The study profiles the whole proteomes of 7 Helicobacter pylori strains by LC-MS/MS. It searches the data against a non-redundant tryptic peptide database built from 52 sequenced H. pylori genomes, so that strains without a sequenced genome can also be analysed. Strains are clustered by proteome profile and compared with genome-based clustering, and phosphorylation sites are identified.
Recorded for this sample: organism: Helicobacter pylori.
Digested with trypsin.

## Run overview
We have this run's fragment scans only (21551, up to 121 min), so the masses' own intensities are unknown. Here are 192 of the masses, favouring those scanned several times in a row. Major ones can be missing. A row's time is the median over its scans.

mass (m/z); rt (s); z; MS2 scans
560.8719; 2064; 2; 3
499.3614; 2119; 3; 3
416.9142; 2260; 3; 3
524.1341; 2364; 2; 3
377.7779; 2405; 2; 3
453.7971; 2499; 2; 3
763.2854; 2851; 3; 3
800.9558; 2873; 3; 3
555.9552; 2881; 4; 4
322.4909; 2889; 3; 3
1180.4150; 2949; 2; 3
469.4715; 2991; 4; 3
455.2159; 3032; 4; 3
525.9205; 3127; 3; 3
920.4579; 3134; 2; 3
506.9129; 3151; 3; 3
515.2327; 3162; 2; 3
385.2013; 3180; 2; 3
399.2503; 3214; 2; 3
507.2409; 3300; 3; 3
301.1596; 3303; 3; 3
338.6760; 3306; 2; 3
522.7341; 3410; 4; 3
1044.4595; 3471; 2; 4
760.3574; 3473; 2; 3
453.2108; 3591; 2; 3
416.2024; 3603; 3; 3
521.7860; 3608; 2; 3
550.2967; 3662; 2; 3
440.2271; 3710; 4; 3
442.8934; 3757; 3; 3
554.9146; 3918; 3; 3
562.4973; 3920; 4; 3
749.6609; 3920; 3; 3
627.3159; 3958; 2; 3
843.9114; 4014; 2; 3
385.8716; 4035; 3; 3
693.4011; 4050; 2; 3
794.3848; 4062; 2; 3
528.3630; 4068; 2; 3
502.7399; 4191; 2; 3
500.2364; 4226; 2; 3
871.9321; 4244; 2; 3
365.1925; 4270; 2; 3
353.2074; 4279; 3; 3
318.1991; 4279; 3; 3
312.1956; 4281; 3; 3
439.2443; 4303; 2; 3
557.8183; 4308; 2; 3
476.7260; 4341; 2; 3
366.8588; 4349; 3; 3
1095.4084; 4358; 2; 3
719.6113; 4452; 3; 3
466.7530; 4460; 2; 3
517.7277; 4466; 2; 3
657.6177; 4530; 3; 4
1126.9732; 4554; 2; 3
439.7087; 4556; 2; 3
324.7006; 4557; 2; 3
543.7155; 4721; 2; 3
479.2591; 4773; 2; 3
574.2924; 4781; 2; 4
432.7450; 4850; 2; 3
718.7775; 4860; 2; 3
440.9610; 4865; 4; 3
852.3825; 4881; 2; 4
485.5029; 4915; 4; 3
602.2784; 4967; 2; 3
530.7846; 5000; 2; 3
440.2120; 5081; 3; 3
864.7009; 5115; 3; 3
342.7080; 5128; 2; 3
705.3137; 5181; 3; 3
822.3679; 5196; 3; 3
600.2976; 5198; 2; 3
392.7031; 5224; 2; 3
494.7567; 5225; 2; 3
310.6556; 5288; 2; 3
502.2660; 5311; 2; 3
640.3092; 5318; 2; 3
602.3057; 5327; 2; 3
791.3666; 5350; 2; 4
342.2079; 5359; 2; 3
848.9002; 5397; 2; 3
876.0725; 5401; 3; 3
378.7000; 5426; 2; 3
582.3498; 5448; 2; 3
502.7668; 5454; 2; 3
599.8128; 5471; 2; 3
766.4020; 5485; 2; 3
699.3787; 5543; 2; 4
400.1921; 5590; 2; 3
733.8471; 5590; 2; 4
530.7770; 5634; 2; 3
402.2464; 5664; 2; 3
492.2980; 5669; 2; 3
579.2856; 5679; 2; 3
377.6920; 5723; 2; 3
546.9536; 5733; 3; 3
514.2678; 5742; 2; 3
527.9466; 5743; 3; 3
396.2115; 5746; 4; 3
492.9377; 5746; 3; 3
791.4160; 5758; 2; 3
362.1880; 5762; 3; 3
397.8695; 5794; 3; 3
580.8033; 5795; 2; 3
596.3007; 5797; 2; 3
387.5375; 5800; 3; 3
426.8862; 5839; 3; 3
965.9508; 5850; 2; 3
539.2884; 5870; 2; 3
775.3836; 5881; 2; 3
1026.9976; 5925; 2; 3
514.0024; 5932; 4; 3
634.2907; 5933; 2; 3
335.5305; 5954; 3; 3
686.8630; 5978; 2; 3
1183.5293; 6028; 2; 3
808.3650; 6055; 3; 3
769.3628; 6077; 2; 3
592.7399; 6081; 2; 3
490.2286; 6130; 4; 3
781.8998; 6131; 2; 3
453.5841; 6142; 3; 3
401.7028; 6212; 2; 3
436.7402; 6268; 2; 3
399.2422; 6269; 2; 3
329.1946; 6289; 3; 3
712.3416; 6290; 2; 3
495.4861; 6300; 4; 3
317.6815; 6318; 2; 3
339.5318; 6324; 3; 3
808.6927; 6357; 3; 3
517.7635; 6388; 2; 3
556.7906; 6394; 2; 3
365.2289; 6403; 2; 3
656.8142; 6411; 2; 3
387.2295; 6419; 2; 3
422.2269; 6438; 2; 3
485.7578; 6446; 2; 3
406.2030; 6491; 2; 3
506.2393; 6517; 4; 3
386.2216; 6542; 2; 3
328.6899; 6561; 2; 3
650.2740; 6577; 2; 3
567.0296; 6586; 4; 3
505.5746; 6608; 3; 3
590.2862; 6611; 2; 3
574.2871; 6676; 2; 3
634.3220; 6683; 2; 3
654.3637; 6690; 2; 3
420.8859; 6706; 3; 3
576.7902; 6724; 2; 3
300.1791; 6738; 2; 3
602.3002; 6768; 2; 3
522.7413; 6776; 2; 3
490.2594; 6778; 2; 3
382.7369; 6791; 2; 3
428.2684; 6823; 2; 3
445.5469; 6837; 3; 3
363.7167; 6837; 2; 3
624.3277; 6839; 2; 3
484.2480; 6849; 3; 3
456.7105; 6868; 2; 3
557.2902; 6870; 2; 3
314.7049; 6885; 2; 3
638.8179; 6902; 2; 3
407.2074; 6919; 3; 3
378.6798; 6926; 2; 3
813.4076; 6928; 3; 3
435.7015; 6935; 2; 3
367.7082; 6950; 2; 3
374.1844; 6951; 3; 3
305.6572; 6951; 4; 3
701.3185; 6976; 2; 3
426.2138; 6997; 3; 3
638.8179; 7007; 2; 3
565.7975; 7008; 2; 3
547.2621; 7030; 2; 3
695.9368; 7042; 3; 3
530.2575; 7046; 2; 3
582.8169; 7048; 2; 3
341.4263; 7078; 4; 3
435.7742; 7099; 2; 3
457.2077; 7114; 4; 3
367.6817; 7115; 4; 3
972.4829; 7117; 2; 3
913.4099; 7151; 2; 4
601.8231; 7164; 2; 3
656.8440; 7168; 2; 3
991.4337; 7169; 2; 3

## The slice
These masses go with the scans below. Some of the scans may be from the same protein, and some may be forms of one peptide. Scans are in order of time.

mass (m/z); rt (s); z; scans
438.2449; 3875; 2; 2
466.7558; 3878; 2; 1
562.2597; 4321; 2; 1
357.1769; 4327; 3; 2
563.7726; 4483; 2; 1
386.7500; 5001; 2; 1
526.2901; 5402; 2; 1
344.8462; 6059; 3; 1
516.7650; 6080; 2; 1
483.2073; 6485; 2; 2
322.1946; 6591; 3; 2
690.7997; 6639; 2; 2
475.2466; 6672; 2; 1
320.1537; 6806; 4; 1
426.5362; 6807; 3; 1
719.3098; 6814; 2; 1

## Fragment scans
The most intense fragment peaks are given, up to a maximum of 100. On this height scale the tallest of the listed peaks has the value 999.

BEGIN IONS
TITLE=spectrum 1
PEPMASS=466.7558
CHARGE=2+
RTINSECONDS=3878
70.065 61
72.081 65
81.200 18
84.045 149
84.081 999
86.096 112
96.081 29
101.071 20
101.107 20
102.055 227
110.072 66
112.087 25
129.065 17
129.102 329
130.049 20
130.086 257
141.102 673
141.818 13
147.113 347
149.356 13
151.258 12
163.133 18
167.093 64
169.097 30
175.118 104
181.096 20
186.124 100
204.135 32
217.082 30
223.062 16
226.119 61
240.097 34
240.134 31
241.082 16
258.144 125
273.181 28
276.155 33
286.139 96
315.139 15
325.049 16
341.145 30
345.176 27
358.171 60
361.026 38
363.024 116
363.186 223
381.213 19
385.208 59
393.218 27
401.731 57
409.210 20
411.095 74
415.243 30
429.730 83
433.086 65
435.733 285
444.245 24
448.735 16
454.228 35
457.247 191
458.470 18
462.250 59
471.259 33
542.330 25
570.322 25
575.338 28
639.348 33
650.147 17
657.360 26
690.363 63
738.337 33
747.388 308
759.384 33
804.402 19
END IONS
Ion assignments: 72.081 -> V immonium, 84.045 -> E-H2O immonium, 84.081 -> K-NH3 immonium, 86.096 -> L/I immonium, 101.107 -> K immonium, 102.055 -> E immonium, 129.102 -> y1-H2O, 130.086 -> y1-NH3, 147.113 -> y1, 186.124 -> b1, 226.119 -> b2-NH3, 258.144 -> y2-H2O, 276.155 -> y2, 286.139 -> internal GDI, 341.145 -> b3-NH3, 345.176 -> y3-H2O, 358.171 -> b3, 363.186 -> y3, 385.208 -> internal GDIV, 444.245 -> y4-H2O, 454.228 -> b4-NH3, 462.250 -> y4, 471.259 -> b4, 542.330 -> a5, 570.322 -> b5, 575.338 -> y5, 639.348 -> b6-H2O, 657.360 -> b6, 690.363 -> y6, 747.388 -> y7
ID: [Carbamidomethyl]-KGDIVSEK
Posterior probability: 0.75
Also possible: K[Carbamidomethyl]GDIVSEK - 0.10

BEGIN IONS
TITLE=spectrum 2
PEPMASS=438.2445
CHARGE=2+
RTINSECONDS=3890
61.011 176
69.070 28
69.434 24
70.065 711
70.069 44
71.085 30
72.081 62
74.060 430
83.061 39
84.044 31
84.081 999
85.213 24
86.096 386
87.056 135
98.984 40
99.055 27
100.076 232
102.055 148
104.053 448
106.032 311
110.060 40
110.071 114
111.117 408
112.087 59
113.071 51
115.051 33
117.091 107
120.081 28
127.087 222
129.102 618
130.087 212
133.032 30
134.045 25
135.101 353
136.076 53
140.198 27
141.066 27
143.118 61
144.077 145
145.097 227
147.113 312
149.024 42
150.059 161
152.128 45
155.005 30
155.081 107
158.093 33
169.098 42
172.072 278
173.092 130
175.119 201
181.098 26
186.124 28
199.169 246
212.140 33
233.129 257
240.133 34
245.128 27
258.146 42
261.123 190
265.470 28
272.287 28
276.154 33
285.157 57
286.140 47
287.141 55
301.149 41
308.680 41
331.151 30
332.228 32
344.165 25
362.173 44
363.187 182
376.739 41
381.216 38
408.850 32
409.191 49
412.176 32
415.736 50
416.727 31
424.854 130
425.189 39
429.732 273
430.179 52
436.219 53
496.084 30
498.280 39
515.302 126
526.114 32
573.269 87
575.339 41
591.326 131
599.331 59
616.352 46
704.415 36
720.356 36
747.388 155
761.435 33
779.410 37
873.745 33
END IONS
Ion assignments: 72.081 -> V immonium, 84.044 -> E-H2O immonium, 84.081 -> K-NH3 immonium, 86.096 -> L/I immonium, 102.055 -> E immonium, 129.102 -> y1-H2O, 130.087 -> y1-NH3, 147.113 -> y1, 169.098 -> b2-NH3, 186.124 -> b2, 258.146 -> y2-H2O, 276.154 -> y2, 301.149 -> b3, 363.187 -> y3, 429.732 -> p-NH3++, 575.339 -> y5, 747.388 -> y7
ID: KGDIVSEK
Posterior probability: 0.99
Also possible: n/a

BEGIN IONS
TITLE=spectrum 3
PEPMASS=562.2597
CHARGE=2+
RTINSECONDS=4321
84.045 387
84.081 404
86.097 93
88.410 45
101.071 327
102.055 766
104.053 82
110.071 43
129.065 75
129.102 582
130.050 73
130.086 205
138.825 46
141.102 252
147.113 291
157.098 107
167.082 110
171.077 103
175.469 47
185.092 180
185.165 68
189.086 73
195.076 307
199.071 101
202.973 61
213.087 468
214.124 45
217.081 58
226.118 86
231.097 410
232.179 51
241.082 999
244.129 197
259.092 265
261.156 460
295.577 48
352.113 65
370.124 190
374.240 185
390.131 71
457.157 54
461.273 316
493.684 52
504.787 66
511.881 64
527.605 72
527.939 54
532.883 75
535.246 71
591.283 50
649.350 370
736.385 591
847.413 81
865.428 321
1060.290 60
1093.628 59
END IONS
Ion assignments: 84.045 -> E-H2O immonium, 84.081 -> K-NH3 immonium, 86.097 -> L/I immonium, 102.055 -> a1, 129.102 -> y1-H2O, 130.086 -> y1-NH3, 147.113 -> y1, 171.077 -> internal ST-H2O, 189.086 -> internal ST, 199.071 -> internal ES-H2O, 217.081 -> internal ES, 231.097 -> a2, 241.082 -> b2-H2O, 244.129 -> y2-NH3, 259.092 -> b2, 261.156 -> y2, 370.124 -> b3-H2O, 374.240 -> y3, 457.157 -> b4-H2O, 461.273 -> y4, 649.350 -> y6, 736.385 -> y7, 847.413 -> y8-H2O, 865.428 -> y8
ID: EEESSTSLNK
Posterior probability: 0.99
Also possible: n/a

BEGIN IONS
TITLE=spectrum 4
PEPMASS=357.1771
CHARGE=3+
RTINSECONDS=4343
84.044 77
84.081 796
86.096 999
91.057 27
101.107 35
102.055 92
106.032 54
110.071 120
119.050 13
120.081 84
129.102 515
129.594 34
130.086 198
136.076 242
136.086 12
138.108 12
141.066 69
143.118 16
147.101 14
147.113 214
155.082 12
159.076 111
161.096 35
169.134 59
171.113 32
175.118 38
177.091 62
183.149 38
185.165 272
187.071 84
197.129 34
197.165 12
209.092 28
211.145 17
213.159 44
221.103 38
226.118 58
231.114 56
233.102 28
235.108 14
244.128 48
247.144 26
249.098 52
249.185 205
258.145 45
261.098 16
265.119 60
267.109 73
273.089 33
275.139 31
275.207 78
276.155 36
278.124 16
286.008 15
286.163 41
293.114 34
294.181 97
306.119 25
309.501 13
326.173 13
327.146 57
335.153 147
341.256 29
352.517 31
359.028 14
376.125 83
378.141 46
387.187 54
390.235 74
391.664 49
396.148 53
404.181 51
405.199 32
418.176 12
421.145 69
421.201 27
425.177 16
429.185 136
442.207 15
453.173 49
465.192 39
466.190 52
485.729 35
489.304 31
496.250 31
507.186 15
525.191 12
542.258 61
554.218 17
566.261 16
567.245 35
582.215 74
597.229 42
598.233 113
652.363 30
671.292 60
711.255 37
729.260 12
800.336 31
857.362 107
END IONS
Ion assignments: 84.044 -> E-H2O immonium, 84.081 -> K-NH3 immonium, 86.096 -> L/I immonium, 101.107 -> K immonium, 102.055 -> E immonium, 110.071 -> H immonium, 129.102 -> y1-H2O, 130.086 -> y1-NH3, 147.113 -> y1, 185.165 -> a2, 213.159 -> b2, 258.145 -> y2-H2O, 276.155 -> y2, 327.146 -> y5-H2O++, 378.141 -> internal EEH-H2O, 387.187 -> y3-H2O, 391.664 -> y6-H2O++, 396.148 -> internal EEH, 405.199 -> y3, 429.185 -> y7++, 453.173 -> internal GEEH, 485.729 -> y8++, 525.191 -> internal EEHE, 542.258 -> y4, 671.292 -> y5, 800.336 -> y6, 857.362 -> y7
ID: VLGEEHEEK
Posterior probability: 0.99
Also possible: n/a

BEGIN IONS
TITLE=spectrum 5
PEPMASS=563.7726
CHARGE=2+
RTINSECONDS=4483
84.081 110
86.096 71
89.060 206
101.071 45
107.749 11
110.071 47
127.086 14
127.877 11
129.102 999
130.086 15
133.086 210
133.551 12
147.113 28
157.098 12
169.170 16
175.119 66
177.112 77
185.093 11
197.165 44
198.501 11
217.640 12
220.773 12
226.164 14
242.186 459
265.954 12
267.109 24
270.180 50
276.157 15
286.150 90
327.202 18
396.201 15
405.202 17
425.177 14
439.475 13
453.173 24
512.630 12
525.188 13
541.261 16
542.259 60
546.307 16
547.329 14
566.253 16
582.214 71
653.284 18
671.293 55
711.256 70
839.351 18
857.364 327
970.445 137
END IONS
Against scan 4, the neutral mass is about 57.02 Da heavier. Recurring here: that scan's y1, y2, y3, y4, y5 and y7. Shifted by that mass: scan 4's b2 to 270.180.
Ion assignments: 84.081 -> K-NH3 immonium, 86.096 -> L/I immonium, 110.071 -> H immonium, 129.102 -> a1, 130.086 -> y1-NH3, 147.113 -> y1, 157.098 -> b1, 242.186 -> a2, 267.109 -> internal EH, 270.180 -> b2, 276.157 -> y2, 327.202 -> b3, 405.202 -> y3, 453.173 -> internal GEEH, 542.259 -> y4, 653.284 -> y5-H2O, 671.293 -> y5, 839.351 -> y7-H2O, 857.364 -> y7, 970.445 -> y8
ID: [Carbamidomethyl]-VLGEEHEEK
Posterior probability: 0.90
Also possible: n/a

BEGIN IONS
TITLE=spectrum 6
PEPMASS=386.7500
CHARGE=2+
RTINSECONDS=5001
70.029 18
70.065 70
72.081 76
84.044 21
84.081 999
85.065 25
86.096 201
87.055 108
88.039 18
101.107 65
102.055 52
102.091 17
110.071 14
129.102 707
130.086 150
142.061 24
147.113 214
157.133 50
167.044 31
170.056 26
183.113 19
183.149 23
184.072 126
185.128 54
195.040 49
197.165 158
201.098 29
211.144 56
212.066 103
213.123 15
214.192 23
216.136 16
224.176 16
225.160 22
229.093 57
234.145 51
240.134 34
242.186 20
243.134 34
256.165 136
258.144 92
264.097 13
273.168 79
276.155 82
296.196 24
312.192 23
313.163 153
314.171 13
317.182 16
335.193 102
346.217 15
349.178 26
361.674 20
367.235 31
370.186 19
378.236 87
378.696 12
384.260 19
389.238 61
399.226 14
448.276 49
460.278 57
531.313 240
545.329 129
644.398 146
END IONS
Ion assignments: 84.044 -> E-H2O immonium, 84.081 -> K-NH3 immonium, 86.096 -> L/I immonium, 101.107 -> a1, 102.055 -> E immonium, 129.102 -> y1-H2O, 130.086 -> y1-NH3, 147.113 -> y1, 214.192 -> a2, 224.176 -> b2-H2O, 225.160 -> b2-NH3, 242.186 -> b2, 256.165 -> internal IAA, 258.144 -> y2-H2O, 276.155 -> y2, 296.196 -> b3-NH3, 314.171 -> internal ALE, 367.235 -> b4-NH3, 378.236 -> p-NH3++, 384.260 -> b4, 389.238 -> y3, 460.278 -> y4, 531.313 -> y5, 644.398 -> y6
ID: KIAALEK
Posterior probability: 0.99
Also possible: n/a

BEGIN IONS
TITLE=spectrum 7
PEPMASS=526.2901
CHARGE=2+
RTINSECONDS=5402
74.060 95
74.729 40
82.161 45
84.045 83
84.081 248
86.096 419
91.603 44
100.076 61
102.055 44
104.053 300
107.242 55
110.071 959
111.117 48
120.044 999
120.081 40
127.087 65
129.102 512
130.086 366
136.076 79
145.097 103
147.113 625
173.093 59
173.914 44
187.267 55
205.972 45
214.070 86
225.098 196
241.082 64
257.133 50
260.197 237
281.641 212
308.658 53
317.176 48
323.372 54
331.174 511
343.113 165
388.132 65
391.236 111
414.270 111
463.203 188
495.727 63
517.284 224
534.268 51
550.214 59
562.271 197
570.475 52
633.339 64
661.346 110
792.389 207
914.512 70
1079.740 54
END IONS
Ion assignments: 74.060 -> T immonium, 84.081 -> K-NH3 immonium, 86.096 -> L/I immonium, 104.053 -> M immonium, 110.071 -> H immonium, 129.102 -> y1-H2O, 130.086 -> y1-NH3, 147.113 -> y1, 225.098 -> b2, 260.197 -> y2, 281.641 -> b5++, 331.174 -> b6++, 391.236 -> y3, 463.203 -> b4, 517.284 -> p-H2O++, 562.271 -> b5, 661.346 -> b6, 792.389 -> b7, 914.512 -> y8
ID: HSTHVVMLK
Posterior probability: 0.99
Also possible: n/a

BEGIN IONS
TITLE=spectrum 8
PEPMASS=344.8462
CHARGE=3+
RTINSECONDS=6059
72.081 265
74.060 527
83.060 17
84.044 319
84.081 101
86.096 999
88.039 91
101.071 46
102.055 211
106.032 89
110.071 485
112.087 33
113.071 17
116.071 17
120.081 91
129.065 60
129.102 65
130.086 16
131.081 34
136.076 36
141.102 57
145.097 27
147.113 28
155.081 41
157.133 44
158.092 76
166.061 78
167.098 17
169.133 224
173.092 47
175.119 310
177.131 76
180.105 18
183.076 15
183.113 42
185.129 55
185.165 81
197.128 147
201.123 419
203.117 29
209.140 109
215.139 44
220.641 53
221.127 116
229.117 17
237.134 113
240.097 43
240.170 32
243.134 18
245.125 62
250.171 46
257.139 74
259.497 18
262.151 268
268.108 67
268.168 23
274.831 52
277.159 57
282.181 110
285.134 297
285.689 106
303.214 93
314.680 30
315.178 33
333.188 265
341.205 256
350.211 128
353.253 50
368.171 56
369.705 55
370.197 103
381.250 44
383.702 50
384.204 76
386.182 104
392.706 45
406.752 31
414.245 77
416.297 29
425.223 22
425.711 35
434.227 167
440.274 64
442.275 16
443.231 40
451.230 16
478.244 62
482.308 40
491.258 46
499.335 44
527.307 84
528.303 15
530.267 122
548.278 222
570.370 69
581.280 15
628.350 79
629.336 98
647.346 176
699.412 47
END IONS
Ion assignments: 72.081 -> V immonium, 74.060 -> a1, 110.071 -> H immonium, 112.087 -> R-NH3 immonium, 120.081 -> F immonium, 158.092 -> y1-NH3, 167.098 -> y3++, 175.119 -> y1, 221.127 -> a2, 245.125 -> y2-NH3, 262.151 -> y2, 315.178 -> y3-H2O, 333.188 -> y3, 368.171 -> b3-H2O, 383.702 -> y8-H2O++, 384.204 -> internal FHV, 386.182 -> b3, 392.706 -> y8++, 491.258 -> y5, 530.267 -> y6-H2O, 548.278 -> y6, 581.280 -> b6-H2O, 629.336 -> y7-H2O, 647.346 -> y7
ID: TFHVGGTASR
Posterior probability: 0.99
Also possible: n/a

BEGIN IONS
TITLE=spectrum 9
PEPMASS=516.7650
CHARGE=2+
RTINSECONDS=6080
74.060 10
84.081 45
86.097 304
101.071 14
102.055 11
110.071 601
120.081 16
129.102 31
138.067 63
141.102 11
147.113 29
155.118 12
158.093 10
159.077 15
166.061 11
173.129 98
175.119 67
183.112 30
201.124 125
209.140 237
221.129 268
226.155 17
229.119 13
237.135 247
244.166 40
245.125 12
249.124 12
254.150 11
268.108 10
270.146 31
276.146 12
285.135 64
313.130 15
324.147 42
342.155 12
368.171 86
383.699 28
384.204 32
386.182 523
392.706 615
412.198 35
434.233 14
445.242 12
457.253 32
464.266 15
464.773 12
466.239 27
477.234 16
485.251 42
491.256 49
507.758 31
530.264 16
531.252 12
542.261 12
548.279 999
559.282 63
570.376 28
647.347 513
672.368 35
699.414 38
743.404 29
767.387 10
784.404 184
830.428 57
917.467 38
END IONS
The same neutral mass as scan 8, in a different charge state and at about the same time. The peaks in common include scan 8's b3, y1, y5, y6, y7 and y8++.
Ion assignments: 74.060 -> a1, 110.071 -> H immonium, 120.081 -> F immonium, 158.093 -> y1-NH3, 159.077 -> internal GT, 175.119 -> y1, 209.140 -> internal HV-CO, 221.129 -> a2, 237.135 -> internal HV, 245.125 -> y2-NH3, 249.124 -> b2, 285.135 -> internal FH, 368.171 -> b3-H2O, 383.699 -> y8-H2O++, 384.204 -> internal FHV, 386.182 -> b3, 392.706 -> y8++, 434.233 -> y4, 457.253 -> a4, 466.239 -> y9++, 485.251 -> b4, 491.256 -> y5, 507.758 -> p-H2O++, 530.264 -> y6-H2O, 531.252 -> y6-NH3, 548.279 -> y6, 647.347 -> y7, 767.387 -> y8-NH3, 784.404 -> y8
ID: TFHVGGTASR
Posterior probability: 0.99
Also possible: n/a
Probably co-isolated: LSSALNSNPK, 2+, precursor 515.78. Ions: 147.113 -> y1, 201.124 -> b2, 244.166 -> y2, 445.242 -> y4, 559.282 -> y5, 672.368 -> y6, 743.404 -> y7, 917.467 -> y9

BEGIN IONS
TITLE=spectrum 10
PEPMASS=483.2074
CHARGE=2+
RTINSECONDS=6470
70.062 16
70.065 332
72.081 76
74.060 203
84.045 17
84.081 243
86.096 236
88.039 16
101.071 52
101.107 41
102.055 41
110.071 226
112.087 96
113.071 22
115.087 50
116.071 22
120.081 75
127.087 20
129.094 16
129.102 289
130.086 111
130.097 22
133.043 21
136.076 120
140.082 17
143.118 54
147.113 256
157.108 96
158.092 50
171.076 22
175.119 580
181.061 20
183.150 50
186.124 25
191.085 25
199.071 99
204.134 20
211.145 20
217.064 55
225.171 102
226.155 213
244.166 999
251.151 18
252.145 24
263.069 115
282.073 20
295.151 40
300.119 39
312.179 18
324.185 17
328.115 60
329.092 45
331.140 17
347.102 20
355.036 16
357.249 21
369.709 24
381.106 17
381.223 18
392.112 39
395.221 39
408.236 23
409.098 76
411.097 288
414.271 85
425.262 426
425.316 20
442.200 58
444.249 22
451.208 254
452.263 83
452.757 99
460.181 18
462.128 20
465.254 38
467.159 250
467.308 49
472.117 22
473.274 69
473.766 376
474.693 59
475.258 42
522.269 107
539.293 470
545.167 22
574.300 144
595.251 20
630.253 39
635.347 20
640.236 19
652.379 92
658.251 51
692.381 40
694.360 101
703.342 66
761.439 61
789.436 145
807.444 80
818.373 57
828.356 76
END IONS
Ion assignments: 70.065 -> P immonium, 84.045 -> E-H2O immonium, 84.081 -> K-NH3 immonium, 86.096 -> L/I immonium, 88.039 -> D immonium, 101.107 -> K immonium, 102.055 -> E immonium, 129.102 -> y1-H2O, 130.086 -> y1-NH3, 133.043 -> C(cam) immonium, 147.113 -> y1, 199.071 -> b2-CH4SO, 226.155 -> y2-H2O, 244.166 -> y2, 263.069 -> b2, 328.115 -> b3-CH4SO, 329.092 -> internal EC[Carbamidomethyl]G-H2O, 347.102 -> internal EC[Carbamidomethyl]G, 357.249 -> y3, 392.112 -> b3, 414.271 -> y4, 451.208 -> p-CH4SO++, 462.128 -> internal DEC[Carbamidomethyl]G, 474.693 -> p-NH3++, 545.167 -> b5-CH4SO, 574.300 -> y5, 658.251 -> b6-CH4SO, 703.342 -> y6, 818.373 -> y7
ID: M[Oxidation]DEC[Carbamidomethyl]GLPK
Posterior probability: 0.99
Also possible: n/a

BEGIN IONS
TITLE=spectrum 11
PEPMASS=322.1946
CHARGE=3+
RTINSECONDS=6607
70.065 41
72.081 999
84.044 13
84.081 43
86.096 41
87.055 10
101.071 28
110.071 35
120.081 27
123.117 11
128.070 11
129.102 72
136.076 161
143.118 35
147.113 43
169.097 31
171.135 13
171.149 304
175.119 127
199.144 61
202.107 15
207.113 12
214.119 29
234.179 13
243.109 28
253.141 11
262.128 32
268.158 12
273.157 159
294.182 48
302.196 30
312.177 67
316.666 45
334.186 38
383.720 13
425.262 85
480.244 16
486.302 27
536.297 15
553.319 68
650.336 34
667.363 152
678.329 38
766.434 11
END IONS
Ion assignments: 72.081 -> V immonium, 84.044 -> Q-NH3 immonium, 86.096 -> L/I immonium, 87.055 -> N immonium, 101.071 -> Q immonium, 110.071 -> H immonium, 171.149 -> a2, 175.119 -> y1, 199.144 -> b2, 214.119 -> internal VN, 243.109 -> internal NQ, 312.177 -> y2, 334.186 -> y5++, 383.720 -> y6++, 425.262 -> y3, 536.297 -> y4-NH3, 553.319 -> y4, 650.336 -> y5-NH3, 667.363 -> y5, 766.434 -> y6
ID: VVVNQLHR
Posterior probability: 0.99
Also possible: n/a

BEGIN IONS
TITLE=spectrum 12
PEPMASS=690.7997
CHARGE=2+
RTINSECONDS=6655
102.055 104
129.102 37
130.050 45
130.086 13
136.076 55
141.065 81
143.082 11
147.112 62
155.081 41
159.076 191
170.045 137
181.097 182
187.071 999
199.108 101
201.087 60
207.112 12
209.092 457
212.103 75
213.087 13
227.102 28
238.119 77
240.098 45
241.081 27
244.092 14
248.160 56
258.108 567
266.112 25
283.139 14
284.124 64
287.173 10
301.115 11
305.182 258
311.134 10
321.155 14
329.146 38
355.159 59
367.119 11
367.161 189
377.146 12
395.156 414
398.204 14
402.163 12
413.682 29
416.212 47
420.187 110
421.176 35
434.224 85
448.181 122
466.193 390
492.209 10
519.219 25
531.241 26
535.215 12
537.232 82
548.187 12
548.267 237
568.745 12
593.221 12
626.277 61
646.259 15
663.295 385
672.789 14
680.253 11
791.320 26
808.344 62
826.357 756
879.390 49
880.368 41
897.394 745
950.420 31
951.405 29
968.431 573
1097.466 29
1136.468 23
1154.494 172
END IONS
Ion assignments: 102.055 -> a1, 129.102 -> y1-H2O, 130.086 -> y1-NH3, 136.076 -> Y immonium, 141.065 -> internal GT-H2O, 143.082 -> internal AA, 147.112 -> y1, 155.081 -> internal PG, 159.076 -> internal GT, 187.071 -> internal GE, 199.108 -> a2, 201.087 -> internal EA, 209.092 -> b2-H2O, 227.102 -> b2, 240.098 -> internal GEA-H2O, 244.092 -> internal NE, 248.160 -> y2, 258.108 -> internal GEA, 266.112 -> b3-H2O, 284.124 -> b3, 287.173 -> y3-H2O, 301.115 -> internal NEG, 305.182 -> y3, 329.146 -> internal GEAA, 355.159 -> internal PGEA, 395.156 -> b4-H2O, 402.163 -> internal NEGT, 413.682 -> y7++, 416.212 -> y4-H2O, 434.224 -> y4, 466.193 -> b5-H2O, 531.241 -> y5-NH3, 537.232 -> b6-H2O, 548.267 -> y5, 568.745 -> y11-H2O++, 626.277 -> y12++, 663.295 -> y6, 808.344 -> y7-H2O, 826.357 -> y7, 879.390 -> y8-H2O, 880.368 -> y8-NH3, 897.394 -> y8, 950.420 -> y9-H2O, 951.405 -> y9-NH3, 968.431 -> y9, 1097.466 -> y10, 1154.494 -> y11
ID: EPGEAAYDNEGTK
Posterior probability: 0.99
Also possible: n/a

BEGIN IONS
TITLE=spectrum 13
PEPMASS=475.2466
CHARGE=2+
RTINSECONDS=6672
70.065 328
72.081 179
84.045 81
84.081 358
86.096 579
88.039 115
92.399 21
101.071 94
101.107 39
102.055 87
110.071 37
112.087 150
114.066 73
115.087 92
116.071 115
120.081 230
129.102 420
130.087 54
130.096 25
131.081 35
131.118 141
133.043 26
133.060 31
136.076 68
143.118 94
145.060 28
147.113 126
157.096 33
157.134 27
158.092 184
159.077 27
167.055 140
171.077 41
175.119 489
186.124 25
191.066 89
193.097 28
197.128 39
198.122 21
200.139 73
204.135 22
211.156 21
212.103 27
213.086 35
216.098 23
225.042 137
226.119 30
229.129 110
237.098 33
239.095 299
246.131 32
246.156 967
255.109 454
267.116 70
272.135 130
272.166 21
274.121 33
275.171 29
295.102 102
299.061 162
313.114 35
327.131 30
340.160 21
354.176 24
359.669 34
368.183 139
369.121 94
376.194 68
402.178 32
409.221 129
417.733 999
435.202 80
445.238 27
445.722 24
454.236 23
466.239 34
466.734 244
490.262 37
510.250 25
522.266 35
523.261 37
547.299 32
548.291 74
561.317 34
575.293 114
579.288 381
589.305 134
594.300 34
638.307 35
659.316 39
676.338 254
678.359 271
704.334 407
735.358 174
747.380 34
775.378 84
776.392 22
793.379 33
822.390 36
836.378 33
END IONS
Ion assignments: 72.081 -> V immonium, 84.045 -> E-H2O immonium, 88.039 -> a1, 102.055 -> E immonium, 112.087 -> R-NH3 immonium, 120.081 -> F immonium, 129.102 -> internal VG-CO, 157.096 -> internal VG, 158.092 -> y1-NH3, 175.119 -> y1, 229.129 -> y2-NH3, 246.156 -> y2, 255.109 -> b2-NH3, 272.135 -> b2, 354.176 -> b3-NH3, 409.221 -> y7-NH3++, 417.733 -> y7++, 466.239 -> p-H2O++, 466.734 -> p-NH3++, 522.266 -> y4, 547.299 -> a5, 575.293 -> b5, 579.288 -> y5, 676.338 -> a6, 678.359 -> y6, 704.334 -> b6, 747.380 -> a7, 775.378 -> b7
ID: DRVGFEAR
Posterior probability: 0.99
Also possible: n/a

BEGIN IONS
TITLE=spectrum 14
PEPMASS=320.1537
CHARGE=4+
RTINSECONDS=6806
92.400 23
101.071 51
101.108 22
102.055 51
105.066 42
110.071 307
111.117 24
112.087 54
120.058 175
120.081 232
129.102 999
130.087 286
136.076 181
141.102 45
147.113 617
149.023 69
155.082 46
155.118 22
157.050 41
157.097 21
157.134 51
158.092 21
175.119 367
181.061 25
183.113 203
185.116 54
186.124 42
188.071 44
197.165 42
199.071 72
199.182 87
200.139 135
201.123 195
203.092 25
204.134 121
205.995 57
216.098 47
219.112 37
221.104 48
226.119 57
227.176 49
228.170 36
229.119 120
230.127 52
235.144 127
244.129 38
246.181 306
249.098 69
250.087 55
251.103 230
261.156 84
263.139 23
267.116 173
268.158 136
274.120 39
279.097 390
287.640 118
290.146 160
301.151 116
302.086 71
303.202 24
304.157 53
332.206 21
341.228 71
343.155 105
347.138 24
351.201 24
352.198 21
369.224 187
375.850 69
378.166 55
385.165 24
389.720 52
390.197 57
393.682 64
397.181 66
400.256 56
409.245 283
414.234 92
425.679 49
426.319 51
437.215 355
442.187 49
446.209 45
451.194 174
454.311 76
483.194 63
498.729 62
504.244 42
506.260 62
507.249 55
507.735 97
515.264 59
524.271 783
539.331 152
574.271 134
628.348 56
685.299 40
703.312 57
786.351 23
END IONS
Ion assignments: 101.108 -> K immonium, 102.055 -> E immonium, 110.071 -> H immonium, 112.087 -> R-NH3 immonium, 120.081 -> F immonium, 158.092 -> y1-NH3, 175.119 -> y1, 183.113 -> b2-NH3, 200.139 -> b2, 219.112 -> y3++, 287.640 -> y4++, 290.146 -> y2, 343.155 -> y5-H2O++, 393.682 -> y6-CH4SO++, 425.679 -> y6++, 437.215 -> y3, 451.194 -> y7-CH4SO++, 483.194 -> y7++, 574.271 -> y4, 685.299 -> y5-H2O, 703.312 -> y5, 786.351 -> y6-CH4SO
ID: AKLDM[Oxidation]EHFDR
Posterior probability: 0.99
Also possible: n/a

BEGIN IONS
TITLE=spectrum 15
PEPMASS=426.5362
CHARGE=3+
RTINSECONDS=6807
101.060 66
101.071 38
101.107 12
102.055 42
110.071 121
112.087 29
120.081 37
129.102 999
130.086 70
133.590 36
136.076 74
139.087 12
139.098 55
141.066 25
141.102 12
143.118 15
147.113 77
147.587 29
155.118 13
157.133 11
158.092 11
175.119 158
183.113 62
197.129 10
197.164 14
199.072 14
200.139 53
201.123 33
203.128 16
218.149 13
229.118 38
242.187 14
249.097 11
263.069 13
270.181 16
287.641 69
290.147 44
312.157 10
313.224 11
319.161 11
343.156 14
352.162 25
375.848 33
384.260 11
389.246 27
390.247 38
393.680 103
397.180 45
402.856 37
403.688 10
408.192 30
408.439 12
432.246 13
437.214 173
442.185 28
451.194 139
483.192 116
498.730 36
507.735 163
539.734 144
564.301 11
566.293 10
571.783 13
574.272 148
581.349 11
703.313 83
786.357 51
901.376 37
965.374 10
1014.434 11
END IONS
Same neutral mass as scan 14, at another charge and at about the same time. Shared peaks include scan 14's b2, y1, y2, y3, y4, y4++, y5 and y7++.
Ion assignments: 101.107 -> K immonium, 102.055 -> E immonium, 110.071 -> H immonium, 112.087 -> R-NH3 immonium, 120.081 -> F immonium, 158.092 -> y1-NH3, 175.119 -> y1, 183.113 -> b2-NH3, 200.139 -> b2, 287.641 -> y4++, 290.147 -> y2, 313.224 -> b3, 343.156 -> y5-H2O++, 352.162 -> y5++, 402.856 -> y9+++, 437.214 -> y3, 451.194 -> y7-CH4SO++, 483.192 -> y7++, 507.735 -> y8-CH4SO++, 539.734 -> y8++, 574.272 -> y4, 703.313 -> y5, 786.357 -> y6-CH4SO, 901.376 -> y7-CH4SO, 965.374 -> y7
ID: AKLDM[Oxidation]EHFDR
Posterior probability: 0.99
Also possible: n/a

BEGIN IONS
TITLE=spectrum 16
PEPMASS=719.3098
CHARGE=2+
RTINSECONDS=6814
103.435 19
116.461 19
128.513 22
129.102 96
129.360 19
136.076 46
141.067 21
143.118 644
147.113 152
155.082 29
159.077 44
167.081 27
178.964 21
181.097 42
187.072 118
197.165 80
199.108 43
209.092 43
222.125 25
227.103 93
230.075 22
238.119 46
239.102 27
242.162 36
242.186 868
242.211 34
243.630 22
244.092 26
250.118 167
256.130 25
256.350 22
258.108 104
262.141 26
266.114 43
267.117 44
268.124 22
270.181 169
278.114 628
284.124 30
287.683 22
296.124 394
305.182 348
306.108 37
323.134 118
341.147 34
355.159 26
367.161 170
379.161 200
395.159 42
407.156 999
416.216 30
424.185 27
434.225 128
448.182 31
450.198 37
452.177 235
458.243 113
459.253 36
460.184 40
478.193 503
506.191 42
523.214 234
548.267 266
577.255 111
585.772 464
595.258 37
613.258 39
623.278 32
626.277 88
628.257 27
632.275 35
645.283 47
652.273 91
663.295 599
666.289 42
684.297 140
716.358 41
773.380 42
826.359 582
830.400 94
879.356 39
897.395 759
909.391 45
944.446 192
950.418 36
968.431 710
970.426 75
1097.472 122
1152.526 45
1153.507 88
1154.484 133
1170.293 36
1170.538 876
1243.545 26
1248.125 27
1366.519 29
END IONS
Against scan 12, the neutral mass is about 57.02 Da heavier. Recurring here: scan 12's y4, y5, y6, y7, y8, y9, y10 and y12++. Shifted by that mass: that scan's b2 to 284.124, b3 to 341.147.
Ion assignments: 129.102 -> y1-H2O, 136.076 -> Y immonium, 147.113 -> y1, 159.077 -> a1, 256.130 -> a2, 258.108 -> internal GEA, 266.114 -> b2-H2O, 284.124 -> b2, 305.182 -> y3, 323.134 -> b3-H2O, 341.147 -> b3, 355.159 -> internal PGEA, 416.216 -> y4-H2O, 434.225 -> y4, 452.177 -> b4-H2O, 523.214 -> b5-H2O, 548.267 -> y5, 626.277 -> y12++, 645.283 -> y6-H2O, 663.295 -> y6, 826.359 -> y7, 897.395 -> y8, 950.418 -> y9-H2O, 968.431 -> y9, 1097.472 -> y10
ID: E[Carbamidomethyl]PGEAAYDNEGTK
Posterior probability: 0.60
Also possible: [Carbamidomethyl]-EPGEAAYDNEGTK - 0.25

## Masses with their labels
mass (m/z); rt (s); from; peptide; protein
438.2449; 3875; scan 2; KGDIVSEK; a variant or close relative of rpoBC
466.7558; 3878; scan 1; [Carbamidomethyl]-KGDIVSEK (site uncertain); a variant or close relative of rpoBC
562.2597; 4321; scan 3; EEESSTSLNK; rpoBC
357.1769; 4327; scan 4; VLGEEHEEK; rpoBC
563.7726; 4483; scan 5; [Carbamidomethyl]-VLGEEHEEK; rpoBC
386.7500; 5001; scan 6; KIAALEK; ribA
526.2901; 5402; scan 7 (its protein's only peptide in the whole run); HSTHVVMLK; ABC transporter ATP-binding protein (A0A1Q4IDR6) (or a close relative) (rests on one peptide)
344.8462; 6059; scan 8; TFHVGGTASR; rpoBC
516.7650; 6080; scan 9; TFHVGGTASR; rpoBC
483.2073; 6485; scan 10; M[Oxidation]DEC[Carbamidomethyl]GLPK; rpoBC
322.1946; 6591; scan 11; VVVNQLHR; rpoBC
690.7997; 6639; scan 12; EPGEAAYDNEGTK; rpoBC
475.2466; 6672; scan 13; DRVGFEAR; rpoBC
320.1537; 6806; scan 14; AKLDM[Oxidation]EHFDR; rpoBC
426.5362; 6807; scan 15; AKLDM[Oxidation]EHFDR; rpoBC
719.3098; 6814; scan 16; E[Carbamidomethyl]PGEAAYDNEGTK (site uncertain); rpoBC

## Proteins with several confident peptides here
- Scans 1, 2, 3, 4, 5, 8, 9, 10, 11, 12, 13, 14, 15 and 16: 9 peptides of Bifunctional DNA-directed RNA polymerase subunit beta-beta' (rpoBC, O25806) or of its close relatives.